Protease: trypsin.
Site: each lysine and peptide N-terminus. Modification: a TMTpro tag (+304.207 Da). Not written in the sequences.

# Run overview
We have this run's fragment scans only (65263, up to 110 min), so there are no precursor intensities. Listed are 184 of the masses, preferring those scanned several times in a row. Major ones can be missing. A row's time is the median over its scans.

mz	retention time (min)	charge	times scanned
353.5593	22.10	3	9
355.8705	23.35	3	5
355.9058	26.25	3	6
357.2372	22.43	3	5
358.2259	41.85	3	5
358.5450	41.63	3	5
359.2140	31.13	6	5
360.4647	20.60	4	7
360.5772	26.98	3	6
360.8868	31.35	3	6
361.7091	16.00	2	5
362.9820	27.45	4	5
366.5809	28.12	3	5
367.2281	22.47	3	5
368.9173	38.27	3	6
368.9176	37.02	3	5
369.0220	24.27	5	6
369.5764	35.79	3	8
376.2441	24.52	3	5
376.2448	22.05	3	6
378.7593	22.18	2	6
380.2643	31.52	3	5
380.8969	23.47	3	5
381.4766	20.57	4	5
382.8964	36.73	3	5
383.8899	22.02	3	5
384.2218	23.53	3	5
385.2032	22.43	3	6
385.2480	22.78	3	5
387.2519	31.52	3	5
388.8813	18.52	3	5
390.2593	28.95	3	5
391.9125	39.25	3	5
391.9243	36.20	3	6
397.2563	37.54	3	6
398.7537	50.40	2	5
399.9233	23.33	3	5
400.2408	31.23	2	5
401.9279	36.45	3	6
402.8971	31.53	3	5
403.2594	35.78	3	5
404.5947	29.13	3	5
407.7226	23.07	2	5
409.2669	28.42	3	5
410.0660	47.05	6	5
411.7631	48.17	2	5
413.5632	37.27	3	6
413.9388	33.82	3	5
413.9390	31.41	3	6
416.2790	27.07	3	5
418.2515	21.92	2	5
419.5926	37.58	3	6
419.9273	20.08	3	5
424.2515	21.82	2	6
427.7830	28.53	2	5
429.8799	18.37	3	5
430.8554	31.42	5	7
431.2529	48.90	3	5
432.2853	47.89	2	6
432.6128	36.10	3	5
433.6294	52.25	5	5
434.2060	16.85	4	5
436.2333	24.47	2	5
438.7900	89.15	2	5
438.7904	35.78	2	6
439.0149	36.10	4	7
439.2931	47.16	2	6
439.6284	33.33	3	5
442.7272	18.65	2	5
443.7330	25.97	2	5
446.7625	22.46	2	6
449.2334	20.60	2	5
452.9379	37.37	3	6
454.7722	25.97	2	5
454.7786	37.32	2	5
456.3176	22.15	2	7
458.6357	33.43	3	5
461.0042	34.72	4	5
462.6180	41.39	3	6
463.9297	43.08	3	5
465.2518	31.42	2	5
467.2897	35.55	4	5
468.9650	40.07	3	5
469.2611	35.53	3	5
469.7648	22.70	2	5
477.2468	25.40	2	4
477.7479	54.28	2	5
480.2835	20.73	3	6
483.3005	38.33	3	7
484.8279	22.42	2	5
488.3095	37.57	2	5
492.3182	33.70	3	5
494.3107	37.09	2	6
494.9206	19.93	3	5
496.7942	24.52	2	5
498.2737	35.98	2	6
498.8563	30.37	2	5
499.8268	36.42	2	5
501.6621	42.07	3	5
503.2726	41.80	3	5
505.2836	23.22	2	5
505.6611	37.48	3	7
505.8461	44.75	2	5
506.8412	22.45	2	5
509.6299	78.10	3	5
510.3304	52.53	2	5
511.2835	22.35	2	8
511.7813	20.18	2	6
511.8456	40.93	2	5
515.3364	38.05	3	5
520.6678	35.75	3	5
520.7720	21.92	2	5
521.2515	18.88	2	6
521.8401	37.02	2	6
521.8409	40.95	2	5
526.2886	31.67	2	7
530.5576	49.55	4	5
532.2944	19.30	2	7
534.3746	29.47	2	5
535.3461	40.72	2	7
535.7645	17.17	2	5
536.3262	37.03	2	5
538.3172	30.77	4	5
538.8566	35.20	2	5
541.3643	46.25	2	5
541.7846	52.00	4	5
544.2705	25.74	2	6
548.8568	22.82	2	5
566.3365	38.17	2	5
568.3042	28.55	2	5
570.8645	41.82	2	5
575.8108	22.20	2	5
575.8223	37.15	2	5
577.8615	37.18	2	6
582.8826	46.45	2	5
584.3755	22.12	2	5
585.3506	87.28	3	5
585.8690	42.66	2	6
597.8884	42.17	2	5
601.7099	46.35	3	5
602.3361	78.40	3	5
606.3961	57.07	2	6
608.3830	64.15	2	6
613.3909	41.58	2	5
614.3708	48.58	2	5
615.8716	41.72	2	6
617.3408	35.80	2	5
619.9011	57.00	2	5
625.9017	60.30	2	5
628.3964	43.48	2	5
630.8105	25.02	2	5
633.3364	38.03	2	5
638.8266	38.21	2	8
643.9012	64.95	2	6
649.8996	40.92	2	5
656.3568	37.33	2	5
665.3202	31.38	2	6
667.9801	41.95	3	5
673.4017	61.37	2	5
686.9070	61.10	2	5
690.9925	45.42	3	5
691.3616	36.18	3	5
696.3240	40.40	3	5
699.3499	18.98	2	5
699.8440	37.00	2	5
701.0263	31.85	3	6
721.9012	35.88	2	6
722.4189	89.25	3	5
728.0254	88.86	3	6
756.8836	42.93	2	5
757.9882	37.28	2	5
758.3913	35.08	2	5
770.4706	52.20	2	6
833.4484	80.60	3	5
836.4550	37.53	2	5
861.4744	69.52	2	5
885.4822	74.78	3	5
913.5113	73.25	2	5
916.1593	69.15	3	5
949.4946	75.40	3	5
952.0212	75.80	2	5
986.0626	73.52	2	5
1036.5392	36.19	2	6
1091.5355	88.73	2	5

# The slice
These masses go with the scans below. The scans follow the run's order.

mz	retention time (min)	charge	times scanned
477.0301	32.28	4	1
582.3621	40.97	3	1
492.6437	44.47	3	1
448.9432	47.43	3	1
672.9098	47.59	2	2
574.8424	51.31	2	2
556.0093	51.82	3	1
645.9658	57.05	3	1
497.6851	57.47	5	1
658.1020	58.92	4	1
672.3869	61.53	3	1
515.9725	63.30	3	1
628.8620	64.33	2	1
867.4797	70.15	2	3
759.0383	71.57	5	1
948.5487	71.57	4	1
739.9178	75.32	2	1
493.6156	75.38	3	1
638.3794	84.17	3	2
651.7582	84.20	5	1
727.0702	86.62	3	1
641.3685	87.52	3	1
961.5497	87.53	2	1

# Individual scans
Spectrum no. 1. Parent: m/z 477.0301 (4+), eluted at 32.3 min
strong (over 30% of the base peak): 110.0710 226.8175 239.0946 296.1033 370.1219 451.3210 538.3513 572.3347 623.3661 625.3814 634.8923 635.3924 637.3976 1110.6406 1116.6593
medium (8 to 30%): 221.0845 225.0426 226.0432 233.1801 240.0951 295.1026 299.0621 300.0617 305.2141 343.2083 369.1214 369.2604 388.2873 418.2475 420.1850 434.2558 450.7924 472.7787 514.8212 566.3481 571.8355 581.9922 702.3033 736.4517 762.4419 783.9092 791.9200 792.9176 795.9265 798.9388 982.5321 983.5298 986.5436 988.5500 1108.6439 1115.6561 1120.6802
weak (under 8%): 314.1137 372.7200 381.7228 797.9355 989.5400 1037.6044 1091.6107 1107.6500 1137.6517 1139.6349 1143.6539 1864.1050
Interpreted peaks: 451.3210 is y1 +K, 538.3513 is y2 +S, 625.3814 is y3 +S, 762.4419 is y4 +H, 381.7228 is y4(2+), 369.2604 is b1(2+) +K, 450.7924 is b2(2+) +Y, 514.8212 is b3(2+) +Q, 1143.6539 is b4 +D, 572.3347 is b4(2+), 372.7200 is y4-H2O(2+), 110.0710 is imm. H, 305.2141 is whole tag
Plausible peptides:
* KYQDHSSK | high

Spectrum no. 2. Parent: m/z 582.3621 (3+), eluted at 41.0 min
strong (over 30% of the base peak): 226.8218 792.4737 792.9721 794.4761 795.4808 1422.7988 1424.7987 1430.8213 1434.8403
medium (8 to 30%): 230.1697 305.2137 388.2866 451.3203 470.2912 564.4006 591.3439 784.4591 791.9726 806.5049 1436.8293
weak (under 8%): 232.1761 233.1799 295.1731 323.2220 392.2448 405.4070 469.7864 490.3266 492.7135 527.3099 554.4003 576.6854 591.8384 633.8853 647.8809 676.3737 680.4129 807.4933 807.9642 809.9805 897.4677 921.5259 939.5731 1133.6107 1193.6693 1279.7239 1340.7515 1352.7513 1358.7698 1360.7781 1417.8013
Interpreted peaks: 451.3203 is y1 +K, 564.4006 is y2 +L, 806.5049 is y5 +GGQ, 921.5259 is y6 +D, 392.2448 is b1 +S, 939.5731 is b3 +KD, 470.2912 is b3(2+), 527.3099 is b5(2+) +GG, 591.3439 is b6(2+) +Q, 647.8809 is b7(2+) +L, 576.6854 is p-NH3(3+), 305.2137 is whole tag
Plausible peptides:
* SKDGGQLK | high

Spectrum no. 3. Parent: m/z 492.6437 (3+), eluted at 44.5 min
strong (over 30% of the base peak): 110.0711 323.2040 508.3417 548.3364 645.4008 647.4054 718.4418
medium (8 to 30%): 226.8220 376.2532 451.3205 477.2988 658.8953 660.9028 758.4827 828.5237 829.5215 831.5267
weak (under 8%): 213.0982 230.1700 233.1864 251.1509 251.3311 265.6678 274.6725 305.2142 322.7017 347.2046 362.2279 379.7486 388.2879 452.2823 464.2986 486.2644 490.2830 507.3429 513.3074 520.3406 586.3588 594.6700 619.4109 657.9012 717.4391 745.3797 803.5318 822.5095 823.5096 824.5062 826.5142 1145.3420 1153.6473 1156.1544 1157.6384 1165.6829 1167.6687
Interpreted peaks: 451.3205 is y1 +K, 508.3417 is y2 +G, 645.4008 is y3 +H, 323.2040 is y3(2+), 758.4827 is y4 +I, 379.7486 is y4(2+), 829.5215 is y5 +A, 376.2532 is b1 +A, 477.2988 is b2 +T, 548.3364 is b3 +A, 647.4054 is b4 +V, 718.4418 is b5 +A, 831.5267 is b6 +I, 513.3074 is b8(2+) +HG, 520.3406 is a3, 619.4109 is a4, 803.5318 is a6, 251.1509 is internal-IH, 110.0711 is imm. H, 305.2142 is whole tag
Plausible peptides:
* ATAVAIHGK | high

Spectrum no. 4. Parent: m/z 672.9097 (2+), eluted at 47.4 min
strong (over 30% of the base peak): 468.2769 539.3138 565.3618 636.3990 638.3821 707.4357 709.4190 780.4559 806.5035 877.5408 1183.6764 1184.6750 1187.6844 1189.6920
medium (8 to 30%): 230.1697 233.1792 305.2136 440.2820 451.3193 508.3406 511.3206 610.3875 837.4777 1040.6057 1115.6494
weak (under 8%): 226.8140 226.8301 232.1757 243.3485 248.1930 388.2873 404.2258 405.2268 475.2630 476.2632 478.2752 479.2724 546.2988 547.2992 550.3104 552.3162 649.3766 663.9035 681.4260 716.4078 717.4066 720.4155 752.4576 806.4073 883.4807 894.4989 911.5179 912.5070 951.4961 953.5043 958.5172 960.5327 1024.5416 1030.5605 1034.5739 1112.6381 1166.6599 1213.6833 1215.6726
Interpreted peaks: 451.3193 is y1 +K, 508.3406 is y2 +G, 565.3618 is y3 +G, 636.3990 is y4 +A, 707.4357 is y5 +A, 806.5035 is y6 +V, 877.5408 is y7 +A, 468.2769 is b1 +Y, 539.3138 is b2 +A, 638.3821 is b3 +V, 709.4190 is b4 +A, 780.4559 is b5 +A, 837.4777 is b6 +G, 894.4989 is b7 +G, 440.2820 is a1, 511.3206 is a2, 610.3875 is a3, 681.4260 is a4, 752.4576 is a5, 663.9035 is p-H2O(2+), 305.2136 is whole tag
Plausible peptides:
* YAVAAGGK | high

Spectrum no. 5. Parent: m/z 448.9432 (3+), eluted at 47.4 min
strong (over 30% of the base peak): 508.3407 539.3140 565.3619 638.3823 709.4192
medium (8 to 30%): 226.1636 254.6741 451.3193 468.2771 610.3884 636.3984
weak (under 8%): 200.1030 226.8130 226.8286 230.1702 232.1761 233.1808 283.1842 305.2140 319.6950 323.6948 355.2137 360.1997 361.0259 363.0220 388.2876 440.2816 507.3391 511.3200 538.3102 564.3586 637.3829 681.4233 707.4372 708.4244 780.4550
The same neutral mass as scan 4, at another charge and at about the same time. Shared peaks include scan 4's b3, b4, b5, y1, y2, y3, y4 and y5.
Interpreted peaks: 451.3193 is y1 +K, 226.1636 is y1(2+), 508.3407 is y2 +G, 254.6741 is y2(2+), 565.3619 is y3 +G, 283.1842 is y3(2+), 636.3984 is y4 +A, 707.4372 is y5 +A, 468.2771 is b1 +Y, 539.3140 is b2 +A, 638.3823 is b3 +V, 709.4192 is b4 +A, 780.4550 is b5 +A, 440.2816 is a1, 511.3200 is a2, 610.3884 is a3, 681.4233 is a4, 200.1030 is internal-AAG, 305.2140 is whole tag
Plausible peptides:
* YAVAAGGK | high

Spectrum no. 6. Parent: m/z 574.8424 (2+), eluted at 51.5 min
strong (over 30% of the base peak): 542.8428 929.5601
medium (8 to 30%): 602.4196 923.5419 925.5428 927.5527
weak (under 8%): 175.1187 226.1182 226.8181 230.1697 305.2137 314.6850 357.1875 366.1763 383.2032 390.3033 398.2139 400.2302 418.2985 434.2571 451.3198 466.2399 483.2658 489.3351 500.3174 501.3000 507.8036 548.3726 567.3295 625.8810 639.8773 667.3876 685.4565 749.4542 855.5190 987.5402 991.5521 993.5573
Interpreted peaks: 175.1187 is y1 +R, 400.2302 is y3 +PQ, 418.2985 is b1 +L, 489.3351 is b2 +A, 602.4196 is b3 +L, 749.4542 is b4 +M[Oxidation], 383.2032 is y3-NH3, 483.2658 is y4-CH4SO, 667.3876 is y6-CH4SO, 685.4565 is b4-CH4SO, 390.3033 is a1, 542.8428 is p-CH4SO(2+), 305.2137 is whole tag
Plausible peptides:
* LALM[Oxidation]PQR | fairly high

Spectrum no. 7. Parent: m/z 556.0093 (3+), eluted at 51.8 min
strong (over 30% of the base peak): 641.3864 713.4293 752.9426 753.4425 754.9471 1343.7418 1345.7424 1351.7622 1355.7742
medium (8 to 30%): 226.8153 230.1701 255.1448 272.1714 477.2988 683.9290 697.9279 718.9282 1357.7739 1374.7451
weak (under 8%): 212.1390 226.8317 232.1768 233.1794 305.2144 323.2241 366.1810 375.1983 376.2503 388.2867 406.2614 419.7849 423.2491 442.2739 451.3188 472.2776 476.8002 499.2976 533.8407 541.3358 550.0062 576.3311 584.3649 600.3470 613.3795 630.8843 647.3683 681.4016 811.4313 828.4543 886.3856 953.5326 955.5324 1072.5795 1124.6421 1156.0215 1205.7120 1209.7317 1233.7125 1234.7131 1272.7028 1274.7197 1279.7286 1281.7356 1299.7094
Interpreted peaks: 272.1714 is y2 +PR, 442.2739 is y4 +GL, 499.2976 is y5 +G, 600.3470 is y6 +T, 713.4293 is y7 +I, 828.4543 is y8 +D, 630.8843 is y9(2+) +K, 406.2614 is b1 +T, 419.7849 is b2(2+) +K, 477.2988 is b3(2+) +D, 533.8407 is b4(2+) +I, 584.3649 is b5(2+) +T, 641.3864 is b7(2+) +GG, 697.9279 is b8(2+) +L, 255.1448 is y2-NH3, 811.4313 is y8-NH3, 550.0062 is p-H2O(3+), 305.2144 is whole tag
Plausible peptides:
* TKDITGGLPR | high

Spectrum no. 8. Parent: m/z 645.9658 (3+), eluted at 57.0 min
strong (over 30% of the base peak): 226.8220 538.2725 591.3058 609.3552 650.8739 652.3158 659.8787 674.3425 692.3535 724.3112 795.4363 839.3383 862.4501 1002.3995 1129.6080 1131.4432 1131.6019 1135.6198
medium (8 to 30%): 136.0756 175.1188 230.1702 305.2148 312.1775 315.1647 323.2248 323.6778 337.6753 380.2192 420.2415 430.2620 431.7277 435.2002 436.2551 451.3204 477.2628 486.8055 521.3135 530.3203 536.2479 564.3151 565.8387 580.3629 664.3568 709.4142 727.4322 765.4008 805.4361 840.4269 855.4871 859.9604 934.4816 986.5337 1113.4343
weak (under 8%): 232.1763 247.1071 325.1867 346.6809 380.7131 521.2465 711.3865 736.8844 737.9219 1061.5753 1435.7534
Interpreted peaks: 175.1188 is y1 +R, 435.2002 is y3 +ME, 536.2479 is y4 +T, 724.3112 is y6 +GM, 839.3383 is y7 +D, 1002.3995 is y8 +Y, 1131.4432 is y9 +E, 420.2415 is b1 +D, 477.2628 is b2 +G, 591.3058 is b3 +N, 692.3535 is b4 +T, 805.4361 is b5 +I, 934.4816 is b6 +E, 1113.4343 is y9-H2O, 674.3425 is b4-H2O, 664.3568 is a4, 136.0756 is imm. Y, 305.2148 is whole tag
Plausible peptides:
* DGNTIEYDGMTMER | high

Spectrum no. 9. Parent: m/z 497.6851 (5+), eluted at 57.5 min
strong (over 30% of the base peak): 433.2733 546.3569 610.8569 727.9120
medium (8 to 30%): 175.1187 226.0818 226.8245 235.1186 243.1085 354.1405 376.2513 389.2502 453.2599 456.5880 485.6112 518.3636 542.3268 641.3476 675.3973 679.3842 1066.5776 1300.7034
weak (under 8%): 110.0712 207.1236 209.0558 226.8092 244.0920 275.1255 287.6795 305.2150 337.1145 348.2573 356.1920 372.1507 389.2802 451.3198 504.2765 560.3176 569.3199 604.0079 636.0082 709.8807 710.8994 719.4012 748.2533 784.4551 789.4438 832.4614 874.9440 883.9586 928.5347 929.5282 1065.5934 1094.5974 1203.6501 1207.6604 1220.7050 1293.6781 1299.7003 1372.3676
Interpreted peaks: 175.1187 is y1 +R, 389.2502 is y3 +TL, 504.2765 is y4 +D, 542.3268 is y6(2+) +FK, 1220.7050 is y7 +H, 610.8569 is y7(2+), 679.3842 is y8(2+) +H, 453.2599 is y8(3+), 727.9120 is y9(2+) +P, 485.6112 is y9(3+), 784.4551 is y10(2+) +L, 604.0079 is y12(3+) +NQ, 376.2513 is b1 +A, 433.2733 is b2 +G, 546.3569 is b3 +L, 675.3973 is b4 +E, 789.4438 is b5 +N, 719.4012 is y9-NH3(2+), 348.2573 is a1, 518.3636 is a3, 207.1236 is internal-PH-CO, 226.0818 is internal-EN-H2O, 235.1186 is internal-PH, 243.1085 is internal-NQ, 244.0920 is internal-EN, 275.1255 is internal-HH, 354.1405 is internal-ENQ-H2O, 356.1920 is internal-NQL, 372.1507 is internal-ENQ, 832.4614 is internal-HFKD, 1066.5776 is internal-PHHFKD, 110.0712 is imm. H, 305.2150 is whole tag
Plausible peptides:
* AGLENQLPHHFKDTLR | high

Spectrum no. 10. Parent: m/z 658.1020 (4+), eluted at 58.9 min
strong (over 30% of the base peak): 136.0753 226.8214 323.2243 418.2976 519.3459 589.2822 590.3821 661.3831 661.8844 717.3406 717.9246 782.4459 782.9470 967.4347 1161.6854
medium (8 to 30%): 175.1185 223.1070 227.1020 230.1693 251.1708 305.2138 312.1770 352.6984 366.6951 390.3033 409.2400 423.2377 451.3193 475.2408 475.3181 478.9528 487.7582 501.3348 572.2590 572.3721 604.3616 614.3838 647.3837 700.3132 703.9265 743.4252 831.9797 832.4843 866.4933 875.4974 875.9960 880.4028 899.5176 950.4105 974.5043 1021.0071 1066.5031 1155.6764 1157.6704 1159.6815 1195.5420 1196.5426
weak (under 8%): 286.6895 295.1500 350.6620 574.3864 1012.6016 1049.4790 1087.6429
Interpreted peaks: no assignments
Plausible peptides: unassigned

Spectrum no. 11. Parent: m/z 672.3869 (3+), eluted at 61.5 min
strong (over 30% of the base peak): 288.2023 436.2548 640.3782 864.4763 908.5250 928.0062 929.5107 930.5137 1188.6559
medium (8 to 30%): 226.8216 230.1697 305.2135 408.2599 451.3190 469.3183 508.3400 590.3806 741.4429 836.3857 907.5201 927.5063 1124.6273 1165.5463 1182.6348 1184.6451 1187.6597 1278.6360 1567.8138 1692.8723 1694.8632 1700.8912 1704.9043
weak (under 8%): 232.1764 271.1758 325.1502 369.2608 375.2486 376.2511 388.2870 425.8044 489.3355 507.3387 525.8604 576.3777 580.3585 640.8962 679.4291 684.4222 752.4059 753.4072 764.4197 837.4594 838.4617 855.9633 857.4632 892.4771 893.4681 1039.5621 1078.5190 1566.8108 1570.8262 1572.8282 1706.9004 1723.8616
Interpreted peaks: 288.2023 is y2 +IR, 836.3857 is y7, 1078.5190 is y9 +IE, 1165.5463 is y10 +S, 1278.6360 is y11 +I, 369.2608 is b1(2+) +K, 425.8044 is b2(2+) +I, 469.3183 is b3(2+) +S, 525.8604 is b4(2+) +I, 590.3806 is b5(2+) +E, 684.4222 is b7(2+) +TS, 741.4429 is b8(2+) +N, 864.4763 is b10(2+) +MD, 271.1758 is y2-NH3, 855.9633 is b10-NH3(2+), 305.2135 is whole tag
Plausible peptides:
* KISIETSNMDIR | high

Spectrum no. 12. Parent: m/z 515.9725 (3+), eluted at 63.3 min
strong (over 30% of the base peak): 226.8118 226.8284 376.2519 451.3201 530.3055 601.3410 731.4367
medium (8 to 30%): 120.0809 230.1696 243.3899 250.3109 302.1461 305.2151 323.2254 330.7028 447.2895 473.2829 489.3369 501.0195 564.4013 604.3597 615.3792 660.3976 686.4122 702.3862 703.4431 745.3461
Interpreted peaks: 473.2829 is y4, 530.3055 is y5 +G, 601.3410 is y6 +A, 702.3862 is y7 +T, 376.2519 is b1 +A, 489.3369 is b2 +I, 660.3976 is b4 +NG, 731.4367 is b5 +A, 703.4431 is a5, 305.2151 is whole tag
Plausible peptides:
* AINGALTAGLGQR | high

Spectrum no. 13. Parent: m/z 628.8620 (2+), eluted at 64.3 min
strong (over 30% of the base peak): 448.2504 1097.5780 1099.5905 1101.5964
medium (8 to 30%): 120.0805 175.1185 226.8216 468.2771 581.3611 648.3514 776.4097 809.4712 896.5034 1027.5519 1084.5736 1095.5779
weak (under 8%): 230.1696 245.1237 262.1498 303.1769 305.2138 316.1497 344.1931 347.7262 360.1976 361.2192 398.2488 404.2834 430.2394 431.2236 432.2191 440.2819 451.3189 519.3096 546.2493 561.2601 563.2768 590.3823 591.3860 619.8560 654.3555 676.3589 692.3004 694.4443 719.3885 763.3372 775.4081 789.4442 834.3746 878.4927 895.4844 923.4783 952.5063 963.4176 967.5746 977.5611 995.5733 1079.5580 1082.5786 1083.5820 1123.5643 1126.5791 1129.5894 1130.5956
Interpreted peaks: 175.1185 is y1 +R, 262.1498 is y2 +S, 361.2192 is y3 +V, 448.2504 is y4 +S, 563.2768 is y5 +D, 676.3589 is y6 +L, 789.4442 is y7 +L, 468.2771 is b1 +Y, 581.3611 is b2 +L, 694.4443 is b3 +L, 809.4712 is b4 +D, 896.5034 is b5 +S, 995.5733 is b6 +V, 245.1237 is y2-NH3, 344.1931 is y3-NH3, 430.2394 is y4-H2O, 431.2236 is y4-NH3, 546.2493 is y5-NH3, 878.4927 is b5-H2O, 977.5611 is b6-H2O, 440.2819 is a1, 967.5746 is a6, 619.8560 is p-H2O(2+), 316.1497 is internal-LDS, 305.2138 is whole tag
Plausible peptides:
* YLLDSVSR | high
Likely co-fragmented peptide: VDEAGFEAAMEEQR/3 at m/z 629.30, with 303.1769 is y2, 432.2191 is y3, 519.3096 is b2, 561.2601 is y4, 648.3514 is b3, 692.3004 is y5, 719.3885 is b4, 763.3372 is y6, 776.4097 is b5, 834.3746 is y7, 923.4783 is b6, 963.4176 is y8

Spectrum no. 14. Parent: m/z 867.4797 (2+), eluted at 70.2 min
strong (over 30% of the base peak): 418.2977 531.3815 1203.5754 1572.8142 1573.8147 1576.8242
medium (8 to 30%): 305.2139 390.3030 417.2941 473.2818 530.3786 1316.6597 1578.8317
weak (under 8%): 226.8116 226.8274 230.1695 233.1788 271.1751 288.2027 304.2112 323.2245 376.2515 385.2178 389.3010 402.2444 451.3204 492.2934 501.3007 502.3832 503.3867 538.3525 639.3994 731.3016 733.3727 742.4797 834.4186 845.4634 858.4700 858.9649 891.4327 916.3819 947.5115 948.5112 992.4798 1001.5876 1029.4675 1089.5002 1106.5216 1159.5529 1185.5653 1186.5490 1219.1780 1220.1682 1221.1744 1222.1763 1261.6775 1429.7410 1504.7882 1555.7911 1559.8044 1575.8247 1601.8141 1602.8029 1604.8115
Interpreted peaks: 288.2027 is y2 +LR, 402.2444 is y3 +N, 473.2818 is y4 +A, 834.4186 is y7 +TME, 891.4327 is y8 +G, 992.4798 is y9 +T, 1106.5216 is y10 +N, 1203.5754 is y11 +P, 1316.6597 is y12 +I, 418.2977 is b1 +L, 531.3815 is b2 +I, 742.4797 is b4 +PN, 1001.5876 is b7 +TGT, 1261.6775 is b9 +ME, 271.1751 is y2-NH3, 385.2178 is y3-NH3, 1089.5002 is y10-NH3, 1185.5653 is y11-H2O, 1186.5490 is y11-NH3, 1429.7410 is b11-NH3, 390.3030 is a1, 503.3867 is a2, 858.4700 is p-H2O(2+), 858.9649 is p-NH3(2+), 305.2139 is whole tag
Plausible peptides:
* LIPNTGTMEANLR | high

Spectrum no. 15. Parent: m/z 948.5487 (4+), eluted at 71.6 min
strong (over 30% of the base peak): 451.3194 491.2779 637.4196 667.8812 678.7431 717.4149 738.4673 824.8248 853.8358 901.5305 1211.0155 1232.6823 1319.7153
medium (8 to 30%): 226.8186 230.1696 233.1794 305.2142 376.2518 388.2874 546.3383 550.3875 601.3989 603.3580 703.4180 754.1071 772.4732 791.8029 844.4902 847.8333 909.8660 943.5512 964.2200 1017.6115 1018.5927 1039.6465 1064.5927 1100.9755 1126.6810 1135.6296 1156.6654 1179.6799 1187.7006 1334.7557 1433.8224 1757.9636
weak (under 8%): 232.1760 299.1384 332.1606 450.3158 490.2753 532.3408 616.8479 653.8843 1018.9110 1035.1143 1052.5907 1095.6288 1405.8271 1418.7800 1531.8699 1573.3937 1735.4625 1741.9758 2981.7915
Interpreted peaks: 451.3194 is y1 +K, 550.3875 is y2 +V, 637.4196 is y3 +S, 738.4673 is y4 +T, 901.5305 is y5 +Y, 1064.5927 is y6 +Y, 1135.6296 is y7 +A, 1232.6823 is y8 +P, 616.8479 is y8(2+), 1319.7153 is y9 +S, 1418.7800 is y10 +V, 1531.8699 is y11 +L, 1757.9636 is y13 +PE, 1095.6288 is y14(2+) +K, 1179.6799 is y16(2+) +PA, 1100.9755 is y22(3+), 376.2518 is b1 +A, 491.2779 is b2 +D, 546.3383 is b5(2+) +PAK, 603.3580 is b6(2+) +N, 1334.7557 is b7 +E, 667.8812 is b7(2+), 1433.8224 is b8 +V, 717.4149 is b8(2+), 1017.6115 is b11(2+) +PAK, 678.7431 is b11(3+), 754.1071 is b13(3+) +PE, 791.8029 is b14(3+) +L, 824.8248 is b15(3+) +V, 853.8358 is b16(3+) +S, 909.8660 is b18(3+) +PA, 964.2200 is b19(3+) +Y, 1187.7006 is b6-H2O, 1405.8271 is a8, 332.1606 is internal-PAY, 601.3989 is internal-PAK, 943.5512 is internal-PAKNEV, 305.2142 is whole tag
Plausible peptides:
* ADPAKNEVPAKPELVSPAYYTSVK | high

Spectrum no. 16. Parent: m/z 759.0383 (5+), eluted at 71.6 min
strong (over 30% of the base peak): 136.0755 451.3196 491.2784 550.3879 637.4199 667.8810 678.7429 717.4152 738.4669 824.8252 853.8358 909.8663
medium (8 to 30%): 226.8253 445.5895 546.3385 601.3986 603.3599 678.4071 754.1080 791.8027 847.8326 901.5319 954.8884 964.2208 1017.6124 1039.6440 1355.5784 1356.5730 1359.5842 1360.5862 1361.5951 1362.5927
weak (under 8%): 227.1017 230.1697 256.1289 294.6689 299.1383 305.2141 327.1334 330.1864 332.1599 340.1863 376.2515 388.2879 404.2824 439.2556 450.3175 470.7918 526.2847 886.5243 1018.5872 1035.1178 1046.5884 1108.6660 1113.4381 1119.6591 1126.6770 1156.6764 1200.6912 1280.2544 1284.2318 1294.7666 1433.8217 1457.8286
Same neutral mass as scan 15, in a different charge state and at about the same time. Shared peaks include that scan's b16(3+), b18(3+), b19(3+), y1, y2, y3, y4 and y5.
Interpreted peaks: 451.3196 is y1 +K, 550.3879 is y2 +V, 637.4199 is y3 +S, 738.4669 is y4 +T, 901.5319 is y5 +Y, 376.2515 is b1 +A, 491.2784 is b2 +D, 546.3385 is b5(2+) +PAK, 603.3599 is b6(2+) +N, 667.8810 is b7(2+) +E, 1433.8217 is b8 +V, 717.4152 is b8(2+), 1017.6124 is b11(2+) +PAK, 678.7429 is b11(3+), 754.1080 is b13(3+) +PE, 791.8027 is b14(3+) +L, 824.8252 is b15(3+) +V, 1280.2544 is b16(2+) +S, 853.8358 is b16(3+), 909.8663 is b18(3+) +PA, 964.2208 is b19(3+) +Y, 1046.5884 is y6-H2O, 227.1017 is internal-PE, 256.1289 is internal-SPA, 299.1383 is internal-YY-CO, 327.1334 is internal-YY, 332.1599 is internal-PAY, 340.1863 is internal-PEL, 439.2556 is internal-PELV, 526.2847 is internal-PELVS, 601.3986 is internal-PAK, 136.0755 is imm. Y, 305.2141 is whole tag
Plausible peptides:
* ADPAKNEVPAKPELVSPAYYTSVK | high

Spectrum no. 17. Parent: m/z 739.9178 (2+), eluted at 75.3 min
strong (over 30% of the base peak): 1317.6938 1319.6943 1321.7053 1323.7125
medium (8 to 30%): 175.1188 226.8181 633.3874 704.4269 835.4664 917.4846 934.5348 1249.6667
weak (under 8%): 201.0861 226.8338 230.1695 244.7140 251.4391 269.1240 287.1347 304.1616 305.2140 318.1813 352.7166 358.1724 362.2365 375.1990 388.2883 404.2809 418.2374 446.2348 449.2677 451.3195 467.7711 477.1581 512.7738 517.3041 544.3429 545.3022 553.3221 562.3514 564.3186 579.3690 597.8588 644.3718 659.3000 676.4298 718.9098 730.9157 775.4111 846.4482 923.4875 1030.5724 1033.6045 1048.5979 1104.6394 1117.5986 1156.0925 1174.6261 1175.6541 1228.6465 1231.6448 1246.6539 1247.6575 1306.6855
Interpreted peaks: 175.1188 is y1 +R, 304.1616 is y2 +E, 375.1990 is y3 +A, 446.2348 is y4 +A, 545.3022 is y5 +V, 644.3718 is y6 +V, 775.4111 is y7 +M, 846.4482 is y8 +A, 917.4846 is y9 +A, 1030.5724 is y10 +L, 1117.5986 is y11 +S, 362.2365 is b1 +G, 449.2677 is b2 +S, 562.3514 is b3 +L, 633.3874 is b4 +A, 704.4269 is b5 +A, 835.4664 is b6 +M, 934.5348 is b7 +V, 1033.6045 is b8 +V, 1104.6394 is b9 +A, 287.1347 is y2-NH3, 358.1724 is y3-NH3, 544.3429 is b3-H2O, 676.4298 is a5, 730.9157 is p-H2O(2+), 305.2140 is whole tag
Plausible peptides:
* GSLAAMVVAAER | high

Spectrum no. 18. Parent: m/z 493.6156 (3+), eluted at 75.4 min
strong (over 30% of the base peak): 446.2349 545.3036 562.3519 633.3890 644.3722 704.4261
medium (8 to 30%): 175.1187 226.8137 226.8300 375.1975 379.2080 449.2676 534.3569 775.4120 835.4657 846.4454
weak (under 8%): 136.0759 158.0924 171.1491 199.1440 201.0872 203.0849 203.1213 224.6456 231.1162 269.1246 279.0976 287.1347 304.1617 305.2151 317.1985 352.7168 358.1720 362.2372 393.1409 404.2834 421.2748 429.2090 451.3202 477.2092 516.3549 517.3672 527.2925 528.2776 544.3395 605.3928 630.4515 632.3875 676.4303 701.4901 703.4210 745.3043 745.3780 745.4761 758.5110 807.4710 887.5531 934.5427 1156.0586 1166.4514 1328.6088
The same neutral mass as scan 17, in a different charge state and at about the same time. The peaks in common include that scan's y1, y2, y3, y4, y5, y6, y7 and y8.
Interpreted peaks: 175.1187 is y1 +R, 304.1617 is y2 +E, 375.1975 is y3 +A, 446.2349 is y4 +A, 545.3036 is y5 +V, 644.3722 is y6 +V, 775.4120 is y7 +M, 846.4454 is y8 +A, 362.2372 is b1 +G, 449.2676 is b2 +S, 562.3519 is b3 +L, 633.3890 is b4 +A, 704.4261 is b5 +A, 835.4657 is b6 +M, 934.5427 is b7 +V, 158.0924 is y1-NH3, 287.1347 is y2-NH3, 358.1720 is y3-NH3, 429.2090 is y4-NH3, 527.2925 is y5-H2O, 528.2776 is y5-NH3, 379.2080 is y7-H2O(2+), 544.3395 is b3-H2O, 421.2748 is a2, 534.3569 is a3, 605.3928 is a4, 676.4303 is a5, 807.4710 is a6, 171.1491 is internal-VV-CO, 199.1440 is internal-VV, 201.0872 is internal-AE, 203.0849 is internal-AM, 203.1213 is internal-MV-CO, 231.1162 is internal-MV, 305.2151 is whole tag
Plausible peptides:
* GSLAAMVVAAER | high

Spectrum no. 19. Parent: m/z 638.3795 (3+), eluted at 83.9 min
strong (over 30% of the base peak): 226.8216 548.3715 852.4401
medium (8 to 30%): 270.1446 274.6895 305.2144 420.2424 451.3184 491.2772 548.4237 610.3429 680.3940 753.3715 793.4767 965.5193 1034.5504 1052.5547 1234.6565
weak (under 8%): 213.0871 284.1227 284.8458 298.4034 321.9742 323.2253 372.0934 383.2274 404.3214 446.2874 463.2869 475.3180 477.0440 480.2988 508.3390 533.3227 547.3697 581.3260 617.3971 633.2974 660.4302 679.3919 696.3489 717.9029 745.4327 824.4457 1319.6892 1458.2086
Interpreted peaks: 451.3184 is y1 +K, 548.3715 is y2 +P, 274.6895 is y2(2+), 581.3260 is b2 +FE, 696.3489 is b3 +N[Deamidated], 753.3715 is b4 +G, 852.4401 is b5 +V, 965.5193 is b6 +L, 1052.5547 is b7 +S, 1034.5504 is b7-H2O, 1234.6565 is b9-H2O, 824.4457 is a5, 305.2144 is whole tag
Plausible peptides:
* FEN[Deamidated]GVLSVTIPK | high

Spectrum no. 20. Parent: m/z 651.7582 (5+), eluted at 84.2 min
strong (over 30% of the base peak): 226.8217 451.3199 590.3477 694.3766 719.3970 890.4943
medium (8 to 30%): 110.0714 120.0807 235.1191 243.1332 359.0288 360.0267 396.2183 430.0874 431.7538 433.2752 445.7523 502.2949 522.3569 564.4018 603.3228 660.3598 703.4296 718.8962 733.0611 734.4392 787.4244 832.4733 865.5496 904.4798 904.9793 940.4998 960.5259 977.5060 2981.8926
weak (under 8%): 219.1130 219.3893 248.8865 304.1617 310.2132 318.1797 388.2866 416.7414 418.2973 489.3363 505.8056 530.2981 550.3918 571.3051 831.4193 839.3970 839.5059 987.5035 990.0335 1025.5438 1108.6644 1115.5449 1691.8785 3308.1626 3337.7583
Interpreted peaks: 718.8962 is y12(2+), 787.4244 is y13(2+) +H, 904.4798 is y15(2+) +PH, 603.3228 is y15(3+), 418.2973 is b1 +L, 590.3477 is b3 +GD, 703.4296 is b4 +L, 832.4733 is b5 +E, 960.5259 is b6 +Q, 318.1797 is internal-VFA, 110.0714 is imm. H, 120.0807 is imm. F, 719.3970 is y12(2+)+i, 904.9793 is y15(2+)+i
Plausible peptides:
* LGDLEQVFAVAPHHPLALEEEPLNRR | fairly high

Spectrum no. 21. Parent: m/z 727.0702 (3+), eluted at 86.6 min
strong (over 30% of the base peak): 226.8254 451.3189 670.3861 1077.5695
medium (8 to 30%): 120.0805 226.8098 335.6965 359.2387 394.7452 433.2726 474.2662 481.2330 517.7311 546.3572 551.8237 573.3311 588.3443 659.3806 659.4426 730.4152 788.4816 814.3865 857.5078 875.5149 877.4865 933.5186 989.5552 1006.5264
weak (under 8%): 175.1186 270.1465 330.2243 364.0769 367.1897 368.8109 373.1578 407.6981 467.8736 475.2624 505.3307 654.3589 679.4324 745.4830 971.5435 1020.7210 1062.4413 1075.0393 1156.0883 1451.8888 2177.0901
Interpreted peaks: 175.1186 is y1 +R, 475.2624 is y4 +QAT, 588.3443 is y5 +L, 659.3806 is y6 +A, 730.4152 is y7 +A, 877.4865 is y8 +F, 1006.5264 is y9 +E, 1077.5695 is y10 +A, 433.2726 is b1 +Q, 546.3572 is b2 +L, 659.4426 is b3 +L, 788.4816 is b4 +E, 875.5149 is b5 +S, 989.5552 is b6 +N, 857.5078 is b5-H2O, 971.5435 is b6-H2O, 120.0805 is imm. F
Plausible peptides:
* QLLESNIAEFAALQATR | high

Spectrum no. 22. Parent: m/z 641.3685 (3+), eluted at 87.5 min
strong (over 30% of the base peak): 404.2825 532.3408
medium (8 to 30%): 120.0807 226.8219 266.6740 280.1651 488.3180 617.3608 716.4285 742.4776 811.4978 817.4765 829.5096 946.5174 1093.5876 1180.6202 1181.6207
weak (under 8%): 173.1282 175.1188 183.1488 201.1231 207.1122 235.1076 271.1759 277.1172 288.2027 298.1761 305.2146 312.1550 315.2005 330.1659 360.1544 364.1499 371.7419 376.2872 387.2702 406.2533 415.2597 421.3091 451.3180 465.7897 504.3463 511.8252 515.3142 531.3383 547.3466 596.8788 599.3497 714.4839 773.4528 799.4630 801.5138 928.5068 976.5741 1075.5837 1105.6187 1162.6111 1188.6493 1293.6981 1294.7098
Interpreted peaks: 175.1188 is y1 +R, 288.2027 is y2 +L, 387.2702 is y3 +V, 488.3180 is y4 +T, 617.3608 is y5 +E, 716.4285 is y6 +V, 817.4765 is y7 +T, 946.5174 is y8 +E, 1093.5876 is y9 +F, 1180.6202 is y10 +S, 1293.6981 is y11 +L, 404.2825 is b1 +V, 532.3408 is b2 +Q, 742.4776 is b4 +PL, 829.5096 is b5 +S, 976.5741 is b6 +F, 1105.6187 is b7 +E, 271.1759 is y2-NH3, 599.3497 is y5-H2O, 799.4630 is y7-H2O, 928.5068 is y8-H2O, 1075.5837 is y9-H2O, 1162.6111 is y10-H2O, 515.3142 is b2-NH3, 811.4978 is b5-H2O, 1188.6493 is b8-H2O, 376.2872 is a1, 504.3463 is a2, 714.4839 is a4, 801.5138 is a5, 173.1282 is internal-LS-CO, 201.1231 is internal-LS, 207.1122 is internal-SF-CO, 235.1076 is internal-SF, 277.1172 is internal-FE, 280.1651 is internal-PLS-H2O, 298.1761 is internal-PLS, 312.1550 is internal-ETV-H2O, 330.1659 is internal-ETV, 364.1499 is internal-SFE, 120.0807 is imm. F, 305.2146 is whole tag, 1181.6207 is y10+i, 1294.7098 is y11+i
Plausible peptides:
* VQPLSFETVETVLR | high

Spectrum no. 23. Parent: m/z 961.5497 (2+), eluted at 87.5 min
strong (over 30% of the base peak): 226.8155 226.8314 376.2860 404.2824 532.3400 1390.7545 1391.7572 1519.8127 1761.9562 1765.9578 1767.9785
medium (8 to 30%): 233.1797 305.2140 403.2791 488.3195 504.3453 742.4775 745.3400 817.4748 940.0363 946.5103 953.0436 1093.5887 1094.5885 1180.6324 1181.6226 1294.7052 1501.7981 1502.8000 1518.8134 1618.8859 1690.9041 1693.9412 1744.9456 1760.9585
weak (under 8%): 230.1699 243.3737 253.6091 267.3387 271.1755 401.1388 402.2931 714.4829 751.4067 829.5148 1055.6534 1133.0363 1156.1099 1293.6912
Same neutral mass as scan 22, at another charge and at about the same time. The peaks in common include scan 22's b4, b5, y4, y7, y8, y9, y10 and y11.
Interpreted peaks: 488.3195 is y4, 817.4748 is y7 +TVE, 946.5103 is y8 +E, 1093.5887 is y9 +F, 1180.6324 is y10 +S, 1293.6912 is y11 +L, 1390.7545 is y12 +P, 1518.8134 is y13 +Q, 404.2824 is b1 +V, 532.3400 is b2 +Q, 742.4775 is b4 +PL, 829.5148 is b5 +S, 271.1755 is y2-NH3, 1501.7981 is y13-NH3, 751.4067 is y13-NH3(2+), 376.2860 is a1, 504.3453 is a2, 714.4829 is a4, 953.0436 is p-NH3(2+), 305.2140 is whole tag, 1094.5885 is y9+i, 1294.7052 is y11+i, 1502.8000 is y13-NH3+i
Plausible peptides:
* VQPLSFETVETVLR | high

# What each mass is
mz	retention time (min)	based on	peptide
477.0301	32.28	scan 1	KYQDHSSK
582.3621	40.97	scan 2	SKDGGQLK
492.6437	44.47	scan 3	ATAVAIHGK
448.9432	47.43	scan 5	YAVAAGGK
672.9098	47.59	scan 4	YAVAAGGK
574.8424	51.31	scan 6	LALM[Oxidation]PQR
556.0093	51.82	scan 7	TKDITGGLPR
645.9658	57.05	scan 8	DGNTIEYDGMTMER
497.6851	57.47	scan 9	AGLENQLPHHFKDTLR
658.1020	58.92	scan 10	unassigned
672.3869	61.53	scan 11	KISIETSNMDIR
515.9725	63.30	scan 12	AINGALTAGLGQR
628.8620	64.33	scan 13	YLLDSVSR
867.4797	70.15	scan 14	LIPNTGTMEANLR
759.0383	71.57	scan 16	ADPAKNEVPAKPELVSPAYYTSVK
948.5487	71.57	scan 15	ADPAKNEVPAKPELVSPAYYTSVK
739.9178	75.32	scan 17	GSLAAMVVAAER
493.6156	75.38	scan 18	GSLAAMVVAAER
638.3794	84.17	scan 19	FEN[Deamidated]GVLSVTIPK
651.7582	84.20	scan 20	LGDLEQVFAVAPHHPLALEEEPLNRR
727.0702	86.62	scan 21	QLLESNIAEFAALQATR
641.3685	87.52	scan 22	VQPLSFETVETVLR
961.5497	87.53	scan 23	VQPLSFETVETVLR